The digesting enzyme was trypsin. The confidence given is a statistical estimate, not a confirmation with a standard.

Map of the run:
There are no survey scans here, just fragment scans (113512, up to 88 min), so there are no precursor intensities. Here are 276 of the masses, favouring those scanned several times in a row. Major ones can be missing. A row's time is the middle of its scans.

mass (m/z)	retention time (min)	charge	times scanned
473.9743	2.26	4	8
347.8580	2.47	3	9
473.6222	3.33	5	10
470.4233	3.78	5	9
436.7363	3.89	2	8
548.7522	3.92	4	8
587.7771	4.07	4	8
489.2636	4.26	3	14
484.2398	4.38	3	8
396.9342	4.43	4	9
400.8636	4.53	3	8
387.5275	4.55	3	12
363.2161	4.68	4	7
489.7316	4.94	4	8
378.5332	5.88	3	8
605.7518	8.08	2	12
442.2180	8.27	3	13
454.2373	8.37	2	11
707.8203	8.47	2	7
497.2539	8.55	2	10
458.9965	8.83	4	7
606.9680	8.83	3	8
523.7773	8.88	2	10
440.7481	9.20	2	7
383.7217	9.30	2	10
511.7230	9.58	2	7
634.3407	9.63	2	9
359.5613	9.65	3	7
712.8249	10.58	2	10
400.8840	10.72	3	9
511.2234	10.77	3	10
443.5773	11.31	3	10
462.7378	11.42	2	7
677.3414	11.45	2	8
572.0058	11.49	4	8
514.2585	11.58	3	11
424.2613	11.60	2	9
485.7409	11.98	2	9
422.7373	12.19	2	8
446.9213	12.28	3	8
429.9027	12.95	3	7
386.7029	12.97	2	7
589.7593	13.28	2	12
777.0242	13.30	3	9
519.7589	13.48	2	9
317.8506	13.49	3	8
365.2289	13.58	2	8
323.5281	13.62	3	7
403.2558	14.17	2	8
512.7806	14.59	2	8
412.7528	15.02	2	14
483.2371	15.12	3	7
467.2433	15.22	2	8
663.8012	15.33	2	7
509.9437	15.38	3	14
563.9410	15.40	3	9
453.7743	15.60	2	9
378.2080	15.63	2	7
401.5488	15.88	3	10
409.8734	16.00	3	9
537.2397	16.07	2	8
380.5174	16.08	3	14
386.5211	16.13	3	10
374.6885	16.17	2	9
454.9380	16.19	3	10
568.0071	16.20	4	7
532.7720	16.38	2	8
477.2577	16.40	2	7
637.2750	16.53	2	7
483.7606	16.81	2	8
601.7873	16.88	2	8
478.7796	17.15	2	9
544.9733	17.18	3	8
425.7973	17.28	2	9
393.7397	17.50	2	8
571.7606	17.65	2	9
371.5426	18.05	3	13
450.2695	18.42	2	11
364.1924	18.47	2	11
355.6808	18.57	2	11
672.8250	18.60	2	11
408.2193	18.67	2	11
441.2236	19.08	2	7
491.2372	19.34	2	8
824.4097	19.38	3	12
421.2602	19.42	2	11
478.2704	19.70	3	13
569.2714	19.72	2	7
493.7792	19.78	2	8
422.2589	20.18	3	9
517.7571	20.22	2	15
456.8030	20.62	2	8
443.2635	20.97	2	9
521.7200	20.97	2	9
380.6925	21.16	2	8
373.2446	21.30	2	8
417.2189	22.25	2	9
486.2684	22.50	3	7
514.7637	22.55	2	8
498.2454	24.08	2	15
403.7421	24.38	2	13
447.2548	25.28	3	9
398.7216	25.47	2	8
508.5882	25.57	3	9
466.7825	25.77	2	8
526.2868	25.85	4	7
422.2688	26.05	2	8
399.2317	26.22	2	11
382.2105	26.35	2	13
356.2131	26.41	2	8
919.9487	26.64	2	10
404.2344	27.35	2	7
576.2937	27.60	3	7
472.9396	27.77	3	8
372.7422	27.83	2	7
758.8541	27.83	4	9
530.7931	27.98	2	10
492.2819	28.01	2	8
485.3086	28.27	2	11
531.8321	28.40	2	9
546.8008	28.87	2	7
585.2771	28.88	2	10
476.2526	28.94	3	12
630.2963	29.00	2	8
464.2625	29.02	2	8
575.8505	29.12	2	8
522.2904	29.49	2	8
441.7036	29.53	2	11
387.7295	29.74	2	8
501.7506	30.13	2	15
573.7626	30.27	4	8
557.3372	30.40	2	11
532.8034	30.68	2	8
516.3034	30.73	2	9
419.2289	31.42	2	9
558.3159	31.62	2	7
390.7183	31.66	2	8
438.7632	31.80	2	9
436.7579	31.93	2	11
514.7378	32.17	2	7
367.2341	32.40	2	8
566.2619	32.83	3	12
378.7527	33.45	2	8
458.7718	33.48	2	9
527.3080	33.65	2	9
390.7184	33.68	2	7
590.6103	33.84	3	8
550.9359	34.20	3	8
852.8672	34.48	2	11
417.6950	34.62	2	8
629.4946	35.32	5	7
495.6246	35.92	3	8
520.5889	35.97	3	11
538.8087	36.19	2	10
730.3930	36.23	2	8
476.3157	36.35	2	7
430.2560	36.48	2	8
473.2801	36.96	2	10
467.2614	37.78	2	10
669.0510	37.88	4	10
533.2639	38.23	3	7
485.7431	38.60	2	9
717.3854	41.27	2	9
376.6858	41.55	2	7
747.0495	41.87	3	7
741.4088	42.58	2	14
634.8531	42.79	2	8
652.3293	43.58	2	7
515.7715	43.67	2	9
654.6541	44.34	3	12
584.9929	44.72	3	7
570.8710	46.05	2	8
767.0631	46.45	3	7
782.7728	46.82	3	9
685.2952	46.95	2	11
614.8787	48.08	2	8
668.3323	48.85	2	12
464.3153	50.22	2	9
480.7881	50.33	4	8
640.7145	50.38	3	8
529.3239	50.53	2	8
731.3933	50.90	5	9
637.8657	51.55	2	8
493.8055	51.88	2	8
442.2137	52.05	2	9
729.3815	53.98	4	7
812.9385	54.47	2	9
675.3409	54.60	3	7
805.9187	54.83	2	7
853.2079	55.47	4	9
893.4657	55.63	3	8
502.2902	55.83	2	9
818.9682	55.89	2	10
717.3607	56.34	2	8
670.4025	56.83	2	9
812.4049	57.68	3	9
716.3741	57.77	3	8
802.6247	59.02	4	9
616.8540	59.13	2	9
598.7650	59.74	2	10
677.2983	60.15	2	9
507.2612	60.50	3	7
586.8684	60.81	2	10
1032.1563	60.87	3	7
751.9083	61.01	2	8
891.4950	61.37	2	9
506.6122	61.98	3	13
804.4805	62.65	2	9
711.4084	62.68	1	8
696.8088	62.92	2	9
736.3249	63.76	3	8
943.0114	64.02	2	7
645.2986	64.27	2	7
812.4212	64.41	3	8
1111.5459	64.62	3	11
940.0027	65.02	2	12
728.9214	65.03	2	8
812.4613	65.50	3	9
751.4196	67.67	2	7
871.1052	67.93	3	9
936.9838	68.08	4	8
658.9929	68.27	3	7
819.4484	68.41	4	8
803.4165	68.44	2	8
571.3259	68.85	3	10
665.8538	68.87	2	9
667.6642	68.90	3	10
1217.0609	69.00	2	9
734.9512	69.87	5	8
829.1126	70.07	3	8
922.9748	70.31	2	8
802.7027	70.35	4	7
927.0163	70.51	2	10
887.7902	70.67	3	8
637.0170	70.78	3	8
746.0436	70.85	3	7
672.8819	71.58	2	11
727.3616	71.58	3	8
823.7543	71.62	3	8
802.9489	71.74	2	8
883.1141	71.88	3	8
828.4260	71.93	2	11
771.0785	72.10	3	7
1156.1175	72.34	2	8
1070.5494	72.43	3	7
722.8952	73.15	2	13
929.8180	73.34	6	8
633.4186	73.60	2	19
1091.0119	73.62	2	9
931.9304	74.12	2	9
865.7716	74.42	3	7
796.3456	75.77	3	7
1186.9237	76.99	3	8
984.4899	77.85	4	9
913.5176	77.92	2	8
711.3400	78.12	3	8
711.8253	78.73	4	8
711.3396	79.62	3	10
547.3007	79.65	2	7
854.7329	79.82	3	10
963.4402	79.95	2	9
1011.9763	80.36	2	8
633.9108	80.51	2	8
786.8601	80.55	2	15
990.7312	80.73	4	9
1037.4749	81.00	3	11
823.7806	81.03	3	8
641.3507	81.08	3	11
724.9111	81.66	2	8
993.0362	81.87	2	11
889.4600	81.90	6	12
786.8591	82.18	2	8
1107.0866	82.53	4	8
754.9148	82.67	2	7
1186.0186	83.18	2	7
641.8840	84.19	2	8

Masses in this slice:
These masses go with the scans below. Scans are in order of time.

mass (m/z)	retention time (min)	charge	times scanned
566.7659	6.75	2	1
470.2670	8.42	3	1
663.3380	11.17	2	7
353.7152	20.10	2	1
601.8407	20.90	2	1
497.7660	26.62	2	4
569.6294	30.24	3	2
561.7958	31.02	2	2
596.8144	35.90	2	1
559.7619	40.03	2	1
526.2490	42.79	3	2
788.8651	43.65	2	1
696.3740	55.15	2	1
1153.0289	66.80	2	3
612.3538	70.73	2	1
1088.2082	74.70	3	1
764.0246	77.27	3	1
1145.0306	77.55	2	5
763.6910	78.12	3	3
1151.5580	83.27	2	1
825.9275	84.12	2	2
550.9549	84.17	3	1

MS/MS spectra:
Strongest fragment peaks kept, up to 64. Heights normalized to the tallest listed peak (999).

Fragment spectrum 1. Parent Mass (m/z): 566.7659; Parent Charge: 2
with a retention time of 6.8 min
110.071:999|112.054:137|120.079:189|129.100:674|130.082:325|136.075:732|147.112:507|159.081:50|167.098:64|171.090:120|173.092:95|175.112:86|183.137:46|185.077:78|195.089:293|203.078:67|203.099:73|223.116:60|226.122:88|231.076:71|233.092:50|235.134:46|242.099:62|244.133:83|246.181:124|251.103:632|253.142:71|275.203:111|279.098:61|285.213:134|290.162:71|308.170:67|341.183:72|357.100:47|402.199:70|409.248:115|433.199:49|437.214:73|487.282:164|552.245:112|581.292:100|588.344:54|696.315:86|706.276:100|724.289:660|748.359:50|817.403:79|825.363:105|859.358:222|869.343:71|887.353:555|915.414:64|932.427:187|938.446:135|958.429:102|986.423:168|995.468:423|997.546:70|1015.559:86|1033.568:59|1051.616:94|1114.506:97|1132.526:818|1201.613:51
Fragment annotation:
y1 +K	147.112
y2 +V	246.181
y3 +Y	409.248
y5 +GD	581.292
y6 +D	696.315
y7 +E	825.363
y8 +L	938.446
y9 +G	995.468
b2 +HG	195.089
b3 +L	308.170
b4 +E	437.214
b5 +D	552.245
b7 +GD	724.289
b8 +Y	887.353
b9 +V	986.423
b3-H2O	290.162
b7-H2O	706.276
b8-H2O	869.343
a8	859.358
a9	958.429
parent	1132.526
internal-DY-CO	251.103
internal-DY	279.098
imm H	110.071
imm Y	136.075
Possible peptides:
  HGLEDGDYVK 99%

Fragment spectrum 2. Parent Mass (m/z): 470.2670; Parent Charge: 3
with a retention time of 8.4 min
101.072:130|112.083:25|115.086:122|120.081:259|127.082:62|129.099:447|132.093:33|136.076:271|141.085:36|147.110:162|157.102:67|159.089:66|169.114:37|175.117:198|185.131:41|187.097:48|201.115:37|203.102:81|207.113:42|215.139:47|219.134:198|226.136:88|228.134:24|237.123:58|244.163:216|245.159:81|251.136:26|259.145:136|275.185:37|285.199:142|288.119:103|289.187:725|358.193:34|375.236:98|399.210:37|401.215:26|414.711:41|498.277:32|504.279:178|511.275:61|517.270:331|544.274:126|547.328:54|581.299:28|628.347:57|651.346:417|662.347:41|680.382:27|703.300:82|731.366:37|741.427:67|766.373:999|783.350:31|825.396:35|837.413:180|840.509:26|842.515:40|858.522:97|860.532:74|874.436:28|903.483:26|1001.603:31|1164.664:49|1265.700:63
Fragment annotation:
y1 +R	175.117
y3 +SI	375.236
y4 +E	504.279
y5 +F	651.346
b3^2 +RFP	201.115
b5 +NL	628.347
imm F	120.081
Possible peptides:
  RFPNLKFESIR picked at isotope +2 70%
  RFPN[Deamidated]LKFESIR picked at isotope +1 15%
Either deamidation, or the instrument picked a heavier isotope.

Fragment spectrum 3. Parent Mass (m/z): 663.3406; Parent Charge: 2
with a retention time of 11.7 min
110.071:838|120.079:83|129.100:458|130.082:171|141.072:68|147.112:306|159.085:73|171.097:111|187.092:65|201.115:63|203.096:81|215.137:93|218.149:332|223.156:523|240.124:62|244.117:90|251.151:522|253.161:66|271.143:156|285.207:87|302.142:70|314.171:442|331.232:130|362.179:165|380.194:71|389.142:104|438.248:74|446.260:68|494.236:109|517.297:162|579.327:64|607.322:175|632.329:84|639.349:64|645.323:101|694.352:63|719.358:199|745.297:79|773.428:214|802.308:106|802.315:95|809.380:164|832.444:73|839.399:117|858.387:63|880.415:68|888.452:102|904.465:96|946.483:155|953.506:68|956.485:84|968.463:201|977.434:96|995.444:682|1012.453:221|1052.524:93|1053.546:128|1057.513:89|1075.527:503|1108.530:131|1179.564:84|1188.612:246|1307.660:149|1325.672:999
Fragment annotation:
y1 +K	147.112
y2 +A	218.149
y3 +I	331.232
y4 +D	446.260
y5 +A	517.297
y6 +D	632.329
y7 +S	719.358
y8 +I	832.444
y9 +N	946.483
y10 +E	1075.527
y11 +L	1188.612
b2 +HL	251.151
b3 +E	380.194
b4 +N	494.236
b5 +I	607.322
b6 +S	694.352
b7 +D	809.380
b8 +A	880.415
b9 +D	995.444
b10 +I	1108.530
b11 +A	1179.564
y10-H2O	1057.513
b3-H2O	362.179
b9-H2O	977.434
a2	223.156
a5	579.327
parent	1325.672
imm H	110.071
Possible peptides:
  HLENISDADIAK 99%

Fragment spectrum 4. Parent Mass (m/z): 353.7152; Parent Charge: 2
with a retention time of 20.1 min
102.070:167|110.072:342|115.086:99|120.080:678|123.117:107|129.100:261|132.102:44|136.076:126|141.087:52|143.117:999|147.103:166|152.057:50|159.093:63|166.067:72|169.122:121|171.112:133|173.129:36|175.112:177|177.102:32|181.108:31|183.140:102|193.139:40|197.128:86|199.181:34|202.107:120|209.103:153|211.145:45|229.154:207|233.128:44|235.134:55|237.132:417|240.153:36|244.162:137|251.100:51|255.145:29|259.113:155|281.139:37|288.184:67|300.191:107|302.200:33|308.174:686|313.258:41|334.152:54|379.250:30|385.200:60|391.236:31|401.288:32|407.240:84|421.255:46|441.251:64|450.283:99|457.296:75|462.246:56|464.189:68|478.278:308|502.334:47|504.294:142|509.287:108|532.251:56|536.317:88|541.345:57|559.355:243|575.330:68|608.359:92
Fragment annotation:
y1 +I	132.102
y2 +P	229.154
y3 +A	300.191
y5 +VH	536.317
b2 +GL	171.112
b4 +VH	407.240
b5 +A	478.278
b6 +P	575.330
y2-H2O	211.145
a2	143.117
a5	450.283
internal-VHA	308.174
internal-LVHA	421.255
imm H	110.072
Possible peptides:
  GLVHAPI 85%
  something else 15%

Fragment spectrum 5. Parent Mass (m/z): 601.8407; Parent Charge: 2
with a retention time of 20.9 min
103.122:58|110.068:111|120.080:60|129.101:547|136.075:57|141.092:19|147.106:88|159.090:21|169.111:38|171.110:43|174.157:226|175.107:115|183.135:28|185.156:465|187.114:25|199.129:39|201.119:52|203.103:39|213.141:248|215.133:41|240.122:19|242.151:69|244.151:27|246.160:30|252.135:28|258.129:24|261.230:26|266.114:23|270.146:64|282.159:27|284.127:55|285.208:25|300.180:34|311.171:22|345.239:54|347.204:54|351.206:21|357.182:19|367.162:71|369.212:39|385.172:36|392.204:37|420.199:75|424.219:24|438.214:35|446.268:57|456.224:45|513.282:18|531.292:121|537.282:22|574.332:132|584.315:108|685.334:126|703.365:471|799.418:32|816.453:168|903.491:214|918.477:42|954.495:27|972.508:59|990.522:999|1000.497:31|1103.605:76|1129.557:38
Fragment annotation:
y2 +AR	246.160
y3 +T	347.204
y4 +V	446.268
y5 +Q	574.332
y6 +E	703.365
y7 +I	816.453
y8 +S	903.491
y9 +S	990.522
y10 +L	1103.605
y7-NH3	799.418
y9-H2O	972.508
b4-H2O	369.212
Possible peptides:
  VLSSIEQVTAR 99%

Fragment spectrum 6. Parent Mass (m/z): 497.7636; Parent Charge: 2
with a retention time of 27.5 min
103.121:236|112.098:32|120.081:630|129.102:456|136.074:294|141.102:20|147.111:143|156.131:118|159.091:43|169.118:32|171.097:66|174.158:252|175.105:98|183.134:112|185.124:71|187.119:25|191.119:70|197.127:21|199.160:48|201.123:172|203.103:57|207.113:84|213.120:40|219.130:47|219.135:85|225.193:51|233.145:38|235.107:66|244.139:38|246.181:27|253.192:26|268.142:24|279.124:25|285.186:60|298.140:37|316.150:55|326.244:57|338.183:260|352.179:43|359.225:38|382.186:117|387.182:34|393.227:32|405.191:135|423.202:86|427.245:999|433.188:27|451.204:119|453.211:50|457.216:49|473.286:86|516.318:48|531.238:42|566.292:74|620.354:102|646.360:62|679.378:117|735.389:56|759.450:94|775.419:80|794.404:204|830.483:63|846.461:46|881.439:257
Fragment annotation:
y2 +YR	338.183
y3 +D	453.211
y4 +I	566.292
y5 +L	679.378
y6 +D	794.404
y7 +S	881.439
b2 +LS	201.123
b3 +D	316.150
b3-H2O	298.140
imm Y	136.074
Possible peptides:
  LSDLIDYR 99%

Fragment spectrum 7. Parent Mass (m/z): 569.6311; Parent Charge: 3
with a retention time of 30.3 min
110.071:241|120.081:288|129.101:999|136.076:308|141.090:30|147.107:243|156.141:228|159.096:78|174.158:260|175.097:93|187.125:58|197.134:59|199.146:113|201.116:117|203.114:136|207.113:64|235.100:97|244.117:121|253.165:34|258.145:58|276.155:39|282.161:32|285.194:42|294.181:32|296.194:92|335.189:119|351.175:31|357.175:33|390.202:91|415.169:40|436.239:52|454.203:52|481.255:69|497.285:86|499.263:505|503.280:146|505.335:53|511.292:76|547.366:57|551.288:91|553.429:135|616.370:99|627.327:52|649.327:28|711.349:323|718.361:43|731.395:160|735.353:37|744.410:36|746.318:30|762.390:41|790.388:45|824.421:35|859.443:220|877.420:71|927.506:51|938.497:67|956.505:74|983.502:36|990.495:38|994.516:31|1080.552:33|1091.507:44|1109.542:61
Fragment annotation:
y2 +EK	276.155
y3 +N	390.202
y4 +L	503.280
y5 +L	616.370
y6 +D	731.395
y9 +YSV	1080.552
b5	627.327
b6 +Y	790.388
b7 +S	877.420
b9 +VD	1091.507
y1-H2O	129.101
y2-H2O	258.145
a6	762.390
imm H	110.071
imm Y	136.076
Possible peptides:
  IVNHYYSVDLLNEK 98%

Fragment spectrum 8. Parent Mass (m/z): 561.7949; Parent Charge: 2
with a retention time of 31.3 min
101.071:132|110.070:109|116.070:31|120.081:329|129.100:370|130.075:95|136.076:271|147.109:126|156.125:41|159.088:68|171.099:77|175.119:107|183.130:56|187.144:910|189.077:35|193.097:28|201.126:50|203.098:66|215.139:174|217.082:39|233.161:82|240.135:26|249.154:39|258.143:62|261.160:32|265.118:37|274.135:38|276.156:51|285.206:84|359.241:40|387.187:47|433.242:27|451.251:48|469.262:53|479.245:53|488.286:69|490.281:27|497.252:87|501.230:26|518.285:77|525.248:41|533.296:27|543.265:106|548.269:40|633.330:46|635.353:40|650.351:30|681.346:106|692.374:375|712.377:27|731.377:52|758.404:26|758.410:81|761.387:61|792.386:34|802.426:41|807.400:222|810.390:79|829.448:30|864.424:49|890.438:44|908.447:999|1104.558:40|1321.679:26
Fragment annotation:
y1 +R	175.119
y3 +IA	359.241
y4 +E	488.286
y5 +F	635.353
y6 +G	692.374
y7 +D	807.400
y8 +T	908.447
b2 +TI	215.139
y8-H2O	890.438
a2	187.144
internal-TD	217.082
internal-ITDG	387.187
imm F	120.081
Possible peptides:
  TITDGFEIAR 99%

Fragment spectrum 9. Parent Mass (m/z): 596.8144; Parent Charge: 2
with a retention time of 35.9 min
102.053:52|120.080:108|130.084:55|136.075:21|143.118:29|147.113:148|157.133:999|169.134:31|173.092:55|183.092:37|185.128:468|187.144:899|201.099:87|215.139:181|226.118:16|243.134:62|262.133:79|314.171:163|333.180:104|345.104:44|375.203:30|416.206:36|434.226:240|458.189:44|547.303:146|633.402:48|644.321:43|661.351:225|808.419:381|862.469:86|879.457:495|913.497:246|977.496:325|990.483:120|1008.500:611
Fragment annotation:
y1 +K	147.113
y3 +AD	333.180
y4 +T	434.226
y5 +L	547.303
y6 +N	661.351
y7 +F	808.419
y8 +A	879.457
y9 +E	1008.500
b2 +AL	185.128
b3 +E	314.171
y6-NH3	644.321
y9-H2O	990.483
a2	157.133
internal-TA	173.092
internal-LT-CO	187.144
internal-LT	215.139
internal-LE	243.134
internal-FNL	375.203
imm F	120.080
Possible peptides:
  ALEAFNLTADK 99%

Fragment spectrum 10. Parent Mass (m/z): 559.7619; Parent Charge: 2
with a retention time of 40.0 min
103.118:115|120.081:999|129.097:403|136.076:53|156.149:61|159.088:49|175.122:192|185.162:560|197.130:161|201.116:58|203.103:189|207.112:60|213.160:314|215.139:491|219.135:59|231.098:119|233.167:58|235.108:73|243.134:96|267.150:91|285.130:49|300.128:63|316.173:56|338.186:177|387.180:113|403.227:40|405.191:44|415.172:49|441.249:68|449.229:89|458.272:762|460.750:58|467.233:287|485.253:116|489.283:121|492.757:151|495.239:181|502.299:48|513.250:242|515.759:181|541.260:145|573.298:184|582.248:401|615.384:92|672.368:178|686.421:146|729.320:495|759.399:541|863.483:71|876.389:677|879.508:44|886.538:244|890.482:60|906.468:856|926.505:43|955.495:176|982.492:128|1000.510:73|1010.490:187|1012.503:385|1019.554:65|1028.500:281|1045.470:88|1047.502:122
Fragment annotation:
y1 +R	175.122
y2 +Y	338.186
y3 +E	467.233
y4 +D	582.248
y5 +F	729.320
y6 +F	876.389
y7^2 +I	495.239
b2 +EI	243.134
a2	215.139
imm F	120.081
imm Y	136.076
Possible peptides:
  EIFFDEYR 99%
Another precursor seems to contribute: TESLALVIDR, 2+, precursor 558.82. Ions: b2 231.098, y4 502.299, y5 615.384, y6 686.421, y8 886.538

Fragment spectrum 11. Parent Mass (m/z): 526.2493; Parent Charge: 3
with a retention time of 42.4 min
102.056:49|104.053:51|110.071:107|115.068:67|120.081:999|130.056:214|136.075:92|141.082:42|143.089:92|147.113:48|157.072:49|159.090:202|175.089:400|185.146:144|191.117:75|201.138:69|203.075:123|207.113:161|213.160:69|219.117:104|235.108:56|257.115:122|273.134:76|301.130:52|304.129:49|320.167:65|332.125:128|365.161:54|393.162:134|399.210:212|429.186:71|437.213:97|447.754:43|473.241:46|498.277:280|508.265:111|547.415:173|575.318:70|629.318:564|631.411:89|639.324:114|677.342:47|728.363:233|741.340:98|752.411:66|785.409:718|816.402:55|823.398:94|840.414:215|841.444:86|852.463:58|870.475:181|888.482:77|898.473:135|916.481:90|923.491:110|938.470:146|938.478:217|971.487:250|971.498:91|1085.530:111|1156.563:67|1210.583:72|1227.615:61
Fragment annotation:
y3 +SHR	399.210
y4 +V	498.277
y5 +M	629.318
y7 +GV	785.409
y8 +W	971.487
y9 +N	1085.530
y10 +A	1156.563
y11 +A	1227.615
y11-NH3	1210.583
b3-H2O	332.125
internal-SF-CO	207.113
internal-SF	235.108
internal-NW-CO	273.134
internal-NW	301.130
internal-ANWG	429.186
imm M	104.053
imm H	110.071
imm F	120.081
imm W	159.090
Possible peptides:
  DSFAANWGVMVSHR 99%

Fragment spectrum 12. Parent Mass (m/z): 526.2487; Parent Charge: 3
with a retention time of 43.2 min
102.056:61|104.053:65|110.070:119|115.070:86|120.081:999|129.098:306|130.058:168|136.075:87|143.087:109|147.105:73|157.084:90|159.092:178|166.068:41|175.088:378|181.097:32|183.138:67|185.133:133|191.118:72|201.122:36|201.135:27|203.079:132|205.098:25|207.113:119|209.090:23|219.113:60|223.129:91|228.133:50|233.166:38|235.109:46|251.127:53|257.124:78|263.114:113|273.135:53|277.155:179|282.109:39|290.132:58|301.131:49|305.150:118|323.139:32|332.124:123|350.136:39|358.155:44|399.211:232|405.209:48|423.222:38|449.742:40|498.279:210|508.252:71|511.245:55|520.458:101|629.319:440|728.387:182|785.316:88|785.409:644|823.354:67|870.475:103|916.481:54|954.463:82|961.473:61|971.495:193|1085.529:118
The same precursor as scan 11. The peaks in common include that scan's y3, y4, y5, y7, y8 and y9.
Fragment annotation:
y3 +SHR	399.211
y4 +V	498.279
y5 +M	629.319
y6 +V	728.387
y7 +G	785.409
y8 +W	971.495
y9 +N	1085.529
b3 +DSF	350.136
y8-NH3	954.463
b3-H2O	332.124
internal-FA-CO	191.118
internal-SF-CO	207.113
internal-FA	219.113
internal-SF	235.109
internal-AAN	257.124
internal-NW-CO	273.135
internal-NW	301.131
imm M	104.053
imm H	110.070
imm F	120.081
imm W	159.092
Possible peptides:
  DSFAANWGVMVSHR 99%

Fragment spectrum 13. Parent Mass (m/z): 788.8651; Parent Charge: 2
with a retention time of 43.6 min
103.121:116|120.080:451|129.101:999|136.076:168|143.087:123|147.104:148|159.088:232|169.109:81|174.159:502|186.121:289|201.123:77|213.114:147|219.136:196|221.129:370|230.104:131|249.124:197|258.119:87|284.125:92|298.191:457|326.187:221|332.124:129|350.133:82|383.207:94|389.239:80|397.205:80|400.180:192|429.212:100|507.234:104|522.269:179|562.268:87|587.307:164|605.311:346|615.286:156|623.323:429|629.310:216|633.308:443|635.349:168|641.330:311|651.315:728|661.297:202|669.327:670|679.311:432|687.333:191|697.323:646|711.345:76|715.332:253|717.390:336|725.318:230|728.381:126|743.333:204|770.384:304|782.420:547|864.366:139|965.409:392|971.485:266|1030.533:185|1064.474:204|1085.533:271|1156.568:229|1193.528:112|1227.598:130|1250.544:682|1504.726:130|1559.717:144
The same neutral mass as scan 12, at another charge and at about the same time. Shared peaks include scan 12's b3, y5, y6, y8 and y9.
Fragment annotation:
y5	629.310
y6 +V	728.381
y8 +WG	971.485
y9 +N	1085.533
y10 +A	1156.568
y11 +A	1227.598
b3 +DSF	350.133
y6-NH3	711.345
y12-NH3^2	679.311
b3-H2O	332.124
imm F	120.080
imm W	159.088
Possible peptides:
  DSFAANWGVMVSHR 75%
  something else 25%

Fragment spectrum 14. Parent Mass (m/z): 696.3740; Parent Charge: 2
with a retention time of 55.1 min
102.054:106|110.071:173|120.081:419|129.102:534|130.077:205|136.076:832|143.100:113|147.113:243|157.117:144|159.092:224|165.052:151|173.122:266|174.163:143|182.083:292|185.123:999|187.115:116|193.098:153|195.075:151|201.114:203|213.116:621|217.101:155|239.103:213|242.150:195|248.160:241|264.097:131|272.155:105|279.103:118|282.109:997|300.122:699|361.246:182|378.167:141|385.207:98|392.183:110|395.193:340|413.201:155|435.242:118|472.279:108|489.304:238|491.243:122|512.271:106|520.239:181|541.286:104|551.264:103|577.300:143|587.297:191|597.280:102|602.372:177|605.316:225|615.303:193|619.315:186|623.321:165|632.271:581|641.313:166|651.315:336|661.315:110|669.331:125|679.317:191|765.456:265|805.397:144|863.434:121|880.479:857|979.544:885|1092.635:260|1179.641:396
Fragment annotation:
y1 +K	147.113
y2 +T	248.160
y3 +I	361.246
y4 +Q	489.304
y6 +YI	765.456
y7 +D	880.479
y8 +V	979.544
y9 +L	1092.635
b3 +DPS	300.122
b4 +L	413.201
b5 +V	512.271
y1-H2O	129.102
y4-NH3	472.279
b2-H2O	195.075
b3-H2O	282.109
b4-H2O	395.193
a4	385.207
internal-IQ	242.150
internal-VDY	378.167
internal-DYI	392.183
internal-DYIQ	520.239
imm Y	136.076
Possible peptides:
  DPSLVDYIQITK 99%

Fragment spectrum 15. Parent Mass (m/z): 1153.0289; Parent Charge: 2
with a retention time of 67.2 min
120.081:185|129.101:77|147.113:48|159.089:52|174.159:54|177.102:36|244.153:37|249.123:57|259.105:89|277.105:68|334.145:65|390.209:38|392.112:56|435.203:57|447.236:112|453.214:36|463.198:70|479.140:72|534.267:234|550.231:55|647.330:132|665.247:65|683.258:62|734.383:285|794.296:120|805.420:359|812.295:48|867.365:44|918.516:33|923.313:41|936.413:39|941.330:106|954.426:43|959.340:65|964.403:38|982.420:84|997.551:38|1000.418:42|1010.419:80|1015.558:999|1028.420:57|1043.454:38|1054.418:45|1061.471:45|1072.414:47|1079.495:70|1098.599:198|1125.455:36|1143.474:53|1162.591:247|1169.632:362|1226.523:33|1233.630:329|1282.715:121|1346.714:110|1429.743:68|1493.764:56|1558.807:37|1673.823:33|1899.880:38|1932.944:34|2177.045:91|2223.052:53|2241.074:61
Fragment annotation:
y1 +K	147.113
y3 +GW	390.209
y4 +G	447.236
y5 +S	534.267
y7 +SL	734.383
y8 +A	805.420
y9 +I	918.516
y10 +P	1015.558
y11 +M[Oxidation]	1162.591
y12 +A	1233.630
y13 +I	1346.714
y14 +M[Oxidation]	1493.764
b3 +EFG	334.145
b6 +FSD	683.258
b7 +E	812.295
b8 +M[Oxidation]	959.340
b9 +I	1072.414
b10 +A	1143.474
y1-H2O	129.101
y10-H2O	997.551
y11-CH4SO	1098.599
y12-CH4SO	1169.632
y13-CH4SO	1282.715
y14-CH4SO	1429.743
y16-CH4SO	1673.823
y20-H2O^2	1079.495
b2-H2O	259.105
b4-H2O	463.198
b5-H2O	550.231
b6-H2O	665.247
b7-H2O	794.296
b8-H2O	941.330
b9-H2O	1054.418
b10-H2O	1125.455
a2	249.123
internal-DEM[Oxidation]	392.112
imm F	120.081
imm W	159.089
Possible peptides:
  EFGFSDEM[Oxidation]IAM[Oxidation]PIASLSGGWK 99%

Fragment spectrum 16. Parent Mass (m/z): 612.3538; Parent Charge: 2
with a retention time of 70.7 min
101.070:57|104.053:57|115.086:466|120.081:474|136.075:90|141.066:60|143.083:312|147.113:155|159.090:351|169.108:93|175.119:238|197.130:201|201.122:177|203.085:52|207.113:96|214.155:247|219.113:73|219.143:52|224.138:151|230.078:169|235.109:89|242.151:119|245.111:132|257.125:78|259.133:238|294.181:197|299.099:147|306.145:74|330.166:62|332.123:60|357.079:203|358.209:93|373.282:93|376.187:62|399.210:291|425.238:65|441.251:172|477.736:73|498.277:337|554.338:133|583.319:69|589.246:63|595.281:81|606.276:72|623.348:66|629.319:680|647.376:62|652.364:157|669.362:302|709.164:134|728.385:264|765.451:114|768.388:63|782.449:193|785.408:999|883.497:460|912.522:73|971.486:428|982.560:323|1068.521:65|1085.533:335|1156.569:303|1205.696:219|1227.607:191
Fragment annotation:
y1 +K	147.113
y2 +F	294.181
y3 +F	441.251
y4 +L	554.338
y5 +D	669.362
y6 +I	782.449
y7 +T	883.497
y8 +V	982.560
b2 +QL	242.151
b2-H2O	224.138
b4-NH3	425.238
b6-H2O	652.364
b7-H2O	765.451
b8-H2O	912.522
a1	101.070
a2	214.155
internal-TID	330.166
internal-DLF	376.187
imm F	120.081
Possible peptides:
  QLVTIDLFFK 99%
Another precursor seems to contribute: AANDSFAANWGVMVSHR, 3+, precursor 611.62. Ions: b2 143.083, y1 175.119, b3 257.125, y3 399.210, y4 498.277, y5 629.319, y6 728.385, y7 785.408, y8 971.486, y9 1085.533, y10 1156.569, y11 1227.607

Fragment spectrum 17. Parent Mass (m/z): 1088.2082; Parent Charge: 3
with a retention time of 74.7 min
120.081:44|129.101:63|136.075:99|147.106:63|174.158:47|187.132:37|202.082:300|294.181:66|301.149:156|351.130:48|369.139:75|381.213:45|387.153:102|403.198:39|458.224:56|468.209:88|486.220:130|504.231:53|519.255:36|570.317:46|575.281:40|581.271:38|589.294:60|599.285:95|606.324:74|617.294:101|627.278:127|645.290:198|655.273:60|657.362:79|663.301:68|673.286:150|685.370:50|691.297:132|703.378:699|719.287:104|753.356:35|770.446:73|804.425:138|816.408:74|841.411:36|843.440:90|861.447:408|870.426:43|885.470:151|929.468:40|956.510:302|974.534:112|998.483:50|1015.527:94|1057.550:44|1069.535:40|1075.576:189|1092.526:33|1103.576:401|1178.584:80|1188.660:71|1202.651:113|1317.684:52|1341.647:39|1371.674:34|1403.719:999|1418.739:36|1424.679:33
Fragment annotation:
y2 +FK	294.181
y3 +S	381.213
y5 +PQ	606.324
y6 +P	703.378
y7 +T	804.425
y8 +G	861.447
y9 +L	974.534
y10 +T	1075.576
y11 +I	1188.660
y13 +TE	1418.739
b5	504.231
b9	929.468
b10 +Y	1092.526
y1-H2O	129.101
y5-NH3	589.294
y6-H2O	685.370
y8-H2O	843.440
y9-H2O	956.510
y24-NH3^2	1371.674
b4-H2O	387.153
b5-H2O	486.220
imm F	120.081
imm Y	136.075
Possible peptides:
  ESTSVPLTNYLNAQYYTEITLGTPPQSFK 99%

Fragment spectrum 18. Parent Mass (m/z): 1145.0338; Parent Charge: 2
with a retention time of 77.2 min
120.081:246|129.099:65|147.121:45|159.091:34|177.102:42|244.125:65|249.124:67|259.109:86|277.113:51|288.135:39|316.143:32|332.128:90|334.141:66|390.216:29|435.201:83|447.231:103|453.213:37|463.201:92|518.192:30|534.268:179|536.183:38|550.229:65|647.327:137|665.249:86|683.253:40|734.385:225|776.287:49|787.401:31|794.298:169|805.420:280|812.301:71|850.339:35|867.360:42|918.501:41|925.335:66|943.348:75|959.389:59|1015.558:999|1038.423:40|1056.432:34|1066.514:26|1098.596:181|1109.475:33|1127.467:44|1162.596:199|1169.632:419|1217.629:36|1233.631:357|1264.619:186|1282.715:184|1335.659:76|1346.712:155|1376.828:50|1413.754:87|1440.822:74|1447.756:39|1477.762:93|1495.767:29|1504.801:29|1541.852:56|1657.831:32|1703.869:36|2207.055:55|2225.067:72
Relative to scan 15, the neutral mass is about 15.99 Da lighter. The peaks in common include that scan's y5, y7, y8, y9, y10, y11, y12 and y13. Moved by the same mass: scan 15's b8 to 943.348, b9 to 1056.432, b10 to 1127.467, y14 to 1477.762.
Fragment annotation:
y3 +GWK	390.216
y4 +G	447.231
y5 +S	534.268
y7 +SL	734.385
y8 +A	805.420
y9 +I	918.501
y10 +P	1015.558
y11 +M[Oxidation]	1162.596
y12 +A	1233.631
y13 +I	1346.712
y14 +M	1477.762
b3 +EFG	334.141
b7	812.301
b8 +M	943.348
b9 +I	1056.432
b10 +A	1127.467
y8-H2O	787.401
y11-CH4SO	1098.596
y12-CH4SO	1169.632
y13-CH4SO	1282.715
y14-CH4SO	1413.754
y16-CH4SO	1657.831
b2-H2O	259.109
b4-H2O	463.201
b5-H2O	550.229
b6-H2O	665.249
b7-H2O	794.298
b8-H2O	925.335
b9-H2O	1038.423
b10-H2O	1109.475
a2	249.124
imm F	120.081
imm W	159.091
Possible peptides:
  EFGFSDEMIAM[Oxidation]PIASLSGGWK 99%

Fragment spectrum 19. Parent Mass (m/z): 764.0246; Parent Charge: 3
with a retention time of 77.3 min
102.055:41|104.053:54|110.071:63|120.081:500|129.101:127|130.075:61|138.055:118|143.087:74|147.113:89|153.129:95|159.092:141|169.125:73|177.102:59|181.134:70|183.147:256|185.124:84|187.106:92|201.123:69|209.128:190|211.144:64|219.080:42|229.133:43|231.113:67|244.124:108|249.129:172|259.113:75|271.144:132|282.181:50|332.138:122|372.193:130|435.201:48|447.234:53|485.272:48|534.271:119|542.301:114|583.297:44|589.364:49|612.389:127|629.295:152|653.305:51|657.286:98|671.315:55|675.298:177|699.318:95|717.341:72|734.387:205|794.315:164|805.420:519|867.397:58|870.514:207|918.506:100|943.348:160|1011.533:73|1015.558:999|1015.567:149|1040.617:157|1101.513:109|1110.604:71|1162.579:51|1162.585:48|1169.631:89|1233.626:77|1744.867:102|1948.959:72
Fragment annotation:
y1 +K	147.113
y4 +GGW	447.234
y5 +S	534.271
y7 +SL	734.387
y8 +A	805.420
y9 +I	918.506
y10 +P	1015.558
y11 +M[Oxidation]	1162.585
y12 +A	1233.626
b8	943.348
y1-H2O	129.101
y12-CH4SO	1169.631
y17-CH4SO	1744.867
y19-CH4SO	1948.959
b2-H2O	259.113
a1	102.055
internal-PIA	282.181
imm M	104.053
imm F	120.081
imm W	159.092
Possible peptides:
  EFGFSDEMIAM[Oxidation]PIASLSGGWK picked at isotope +1 99%

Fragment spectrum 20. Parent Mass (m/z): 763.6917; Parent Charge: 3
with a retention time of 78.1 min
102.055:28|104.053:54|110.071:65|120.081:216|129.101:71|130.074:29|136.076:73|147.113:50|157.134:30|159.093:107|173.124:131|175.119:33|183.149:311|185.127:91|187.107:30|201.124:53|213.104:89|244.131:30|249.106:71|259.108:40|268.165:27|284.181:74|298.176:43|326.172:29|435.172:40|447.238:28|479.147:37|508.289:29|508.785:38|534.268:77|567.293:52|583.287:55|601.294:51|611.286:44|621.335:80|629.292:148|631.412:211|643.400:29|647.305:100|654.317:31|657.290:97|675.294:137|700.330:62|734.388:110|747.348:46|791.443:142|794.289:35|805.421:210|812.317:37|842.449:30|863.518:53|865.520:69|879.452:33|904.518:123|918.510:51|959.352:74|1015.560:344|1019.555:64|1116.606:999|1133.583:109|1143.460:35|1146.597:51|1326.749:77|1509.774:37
The same neutral mass as scan 18, at another charge. A modification may sit on another residue here, which would move the fragments between the two sites. Recurring here: that scan's b7, y4, y5, y7, y8, y9 and y10.
Fragment annotation:
y1 +K	147.113
y4 +GGW	447.238
y5 +S	534.268
y7 +SL	734.388
y8 +A	805.421
y9 +I	918.510
y10 +P	1015.560
y10^2	508.289
y11 +M	1146.597
b7	812.317
b8 +M[Oxidation]	959.352
b10 +IA	1143.460
b2-H2O	259.108
b7-H2O	794.289
a1	102.055
internal-SDEM[Oxidation]	479.147
imm M	104.053
imm F	120.081
imm W	159.093
Possible peptides:
  EFGFSDEM[Oxidation]IAMPIASLSGGWK 99%
Another precursor seems to contribute: SIPLPDLGIFEAVR, 2+, precursor 763.93. Ions: y1 175.119, b2 201.124, b3 298.176, y5 621.335, y7 791.443, y9 1019.555, y10 1116.606, y12 1326.749

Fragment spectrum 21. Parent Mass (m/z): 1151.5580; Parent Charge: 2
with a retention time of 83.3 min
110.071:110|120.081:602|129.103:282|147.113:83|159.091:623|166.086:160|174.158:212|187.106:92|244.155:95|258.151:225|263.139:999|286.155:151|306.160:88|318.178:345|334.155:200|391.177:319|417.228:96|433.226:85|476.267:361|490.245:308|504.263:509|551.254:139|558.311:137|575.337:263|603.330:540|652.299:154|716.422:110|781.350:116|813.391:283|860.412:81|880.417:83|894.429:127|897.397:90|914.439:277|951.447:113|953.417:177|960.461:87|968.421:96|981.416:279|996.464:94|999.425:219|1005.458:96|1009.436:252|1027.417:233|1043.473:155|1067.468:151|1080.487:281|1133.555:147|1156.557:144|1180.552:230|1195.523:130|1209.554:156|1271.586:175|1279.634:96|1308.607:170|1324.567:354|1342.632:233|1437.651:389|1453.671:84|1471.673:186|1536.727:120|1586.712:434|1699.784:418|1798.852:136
Fragment annotation:
y1 +F	166.086
y2 +P	263.139
y7	813.391
y8 +T	914.439
y9 +E	1043.473
y10 +L	1156.557
y11 +D	1271.586
y12 +A	1342.632
y13 +E	1471.673
y14 +D	1586.712
y15 +I	1699.784
y16 +V	1798.852
b3 +LGF	318.178
b4 +W	504.263
b5 +V	603.330
b6 +I	716.422
y13-H2O	1453.671
a4	476.267
a5	575.337
internal-WV	286.155
internal-FW-CO	306.160
internal-FW	334.155
internal-GFW	391.177
internal-FWV	433.226
internal-GFWV	490.245
imm H	110.071
imm F	120.081
imm W	159.091
Possible peptides:
  LGFWVIDEADLETHGVQEPF 99%

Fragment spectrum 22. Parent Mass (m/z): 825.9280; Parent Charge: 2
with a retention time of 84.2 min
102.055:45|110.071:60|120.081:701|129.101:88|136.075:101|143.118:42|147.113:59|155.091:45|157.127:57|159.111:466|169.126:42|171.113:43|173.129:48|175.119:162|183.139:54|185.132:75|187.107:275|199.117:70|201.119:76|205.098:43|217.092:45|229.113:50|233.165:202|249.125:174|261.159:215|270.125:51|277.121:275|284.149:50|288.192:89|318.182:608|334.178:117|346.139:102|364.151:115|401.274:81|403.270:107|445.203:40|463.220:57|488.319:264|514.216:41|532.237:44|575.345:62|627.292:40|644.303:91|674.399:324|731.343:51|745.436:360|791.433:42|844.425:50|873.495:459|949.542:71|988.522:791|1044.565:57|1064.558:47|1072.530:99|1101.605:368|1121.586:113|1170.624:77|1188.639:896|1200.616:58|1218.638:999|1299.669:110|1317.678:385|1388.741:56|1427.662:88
Fragment annotation:
y1 +R	175.119
y4 +SLL	488.319
y5 +W	674.399
y6 +A	745.436
y7 +Q	873.495
y8 +D	988.522
y9 +L	1101.605
y10 +S	1188.639
y11 +E	1317.678
b2 +SV	187.107
b3 +F	334.178
b4 +E	463.220
y10-H2O	1170.624
y11-H2O	1299.669
b5-H2O	532.237
a2	159.111
internal-FE-CO	249.125
internal-FE	277.121
internal-FES-H2O	346.139
internal-FES	364.151
imm E	102.055
imm F	120.081
Possible peptides:
  SVFESLDQAWSLLR 99%

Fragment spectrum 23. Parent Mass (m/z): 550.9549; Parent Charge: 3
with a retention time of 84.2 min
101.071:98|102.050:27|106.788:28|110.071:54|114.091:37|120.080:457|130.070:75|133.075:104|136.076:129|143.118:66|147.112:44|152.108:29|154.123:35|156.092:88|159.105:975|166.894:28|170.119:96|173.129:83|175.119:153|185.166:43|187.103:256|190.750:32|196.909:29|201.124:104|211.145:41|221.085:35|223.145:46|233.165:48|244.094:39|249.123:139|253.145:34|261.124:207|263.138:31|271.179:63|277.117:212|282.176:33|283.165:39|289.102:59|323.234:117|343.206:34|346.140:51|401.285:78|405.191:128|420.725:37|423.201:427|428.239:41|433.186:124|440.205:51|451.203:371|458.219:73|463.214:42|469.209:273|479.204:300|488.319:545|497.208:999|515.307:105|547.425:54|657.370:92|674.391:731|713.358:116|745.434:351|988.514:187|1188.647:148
Same neutral mass as scan 22, in a different charge state and at about the same time. Shared peaks include that scan's b4, y1, y4, y5, y6, y8 and y10.
Fragment annotation:
y1 +R	175.119
y3 +LL	401.285
y4 +S	488.319
y5 +W	674.391
y6 +A	745.434
y8 +DQ	988.514
y10 +SL	1188.647
b4	463.214
y2-NH3	271.179
y5-NH3	657.370
y7-H2O^2	428.239
imm Q	101.071
imm F	120.080
Possible peptides:
  SVFESLDQAWSLLR 99%

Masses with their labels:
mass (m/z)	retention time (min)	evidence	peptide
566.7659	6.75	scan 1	HGLEDGDYVK
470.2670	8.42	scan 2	RFPNLKFESIR picked at isotope +2 (uncertain)
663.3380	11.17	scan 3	HLENISDADIAK
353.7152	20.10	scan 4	GLVHAPI
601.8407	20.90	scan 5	VLSSIEQVTAR
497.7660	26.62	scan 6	LSDLIDYR
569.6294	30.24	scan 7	IVNHYYSVDLLNEK
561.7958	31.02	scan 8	TITDGFEIAR
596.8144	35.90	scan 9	ALEAFNLTADK
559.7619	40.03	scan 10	EIFFDEYR
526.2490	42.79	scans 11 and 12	DSFAANWGVMVSHR
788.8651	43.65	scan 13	DSFAANWGVMVSHR (uncertain)
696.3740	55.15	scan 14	DPSLVDYIQITK
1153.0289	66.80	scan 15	EFGFSDEM[Oxidation]IAM[Oxidation]PIASLSGGWK
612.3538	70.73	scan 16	QLVTIDLFFK
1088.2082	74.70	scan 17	ESTSVPLTNYLNAQYYTEITLGTPPQSFK
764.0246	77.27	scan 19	EFGFSDEMIAM[Oxidation]PIASLSGGWK picked at isotope +1
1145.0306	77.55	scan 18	EFGFSDEMIAM[Oxidation]PIASLSGGWK
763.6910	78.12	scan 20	EFGFSDEM[Oxidation]IAMPIASLSGGWK
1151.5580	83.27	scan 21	LGFWVIDEADLETHGVQEPF
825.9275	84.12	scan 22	SVFESLDQAWSLLR
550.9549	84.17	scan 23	SVFESLDQAWSLLR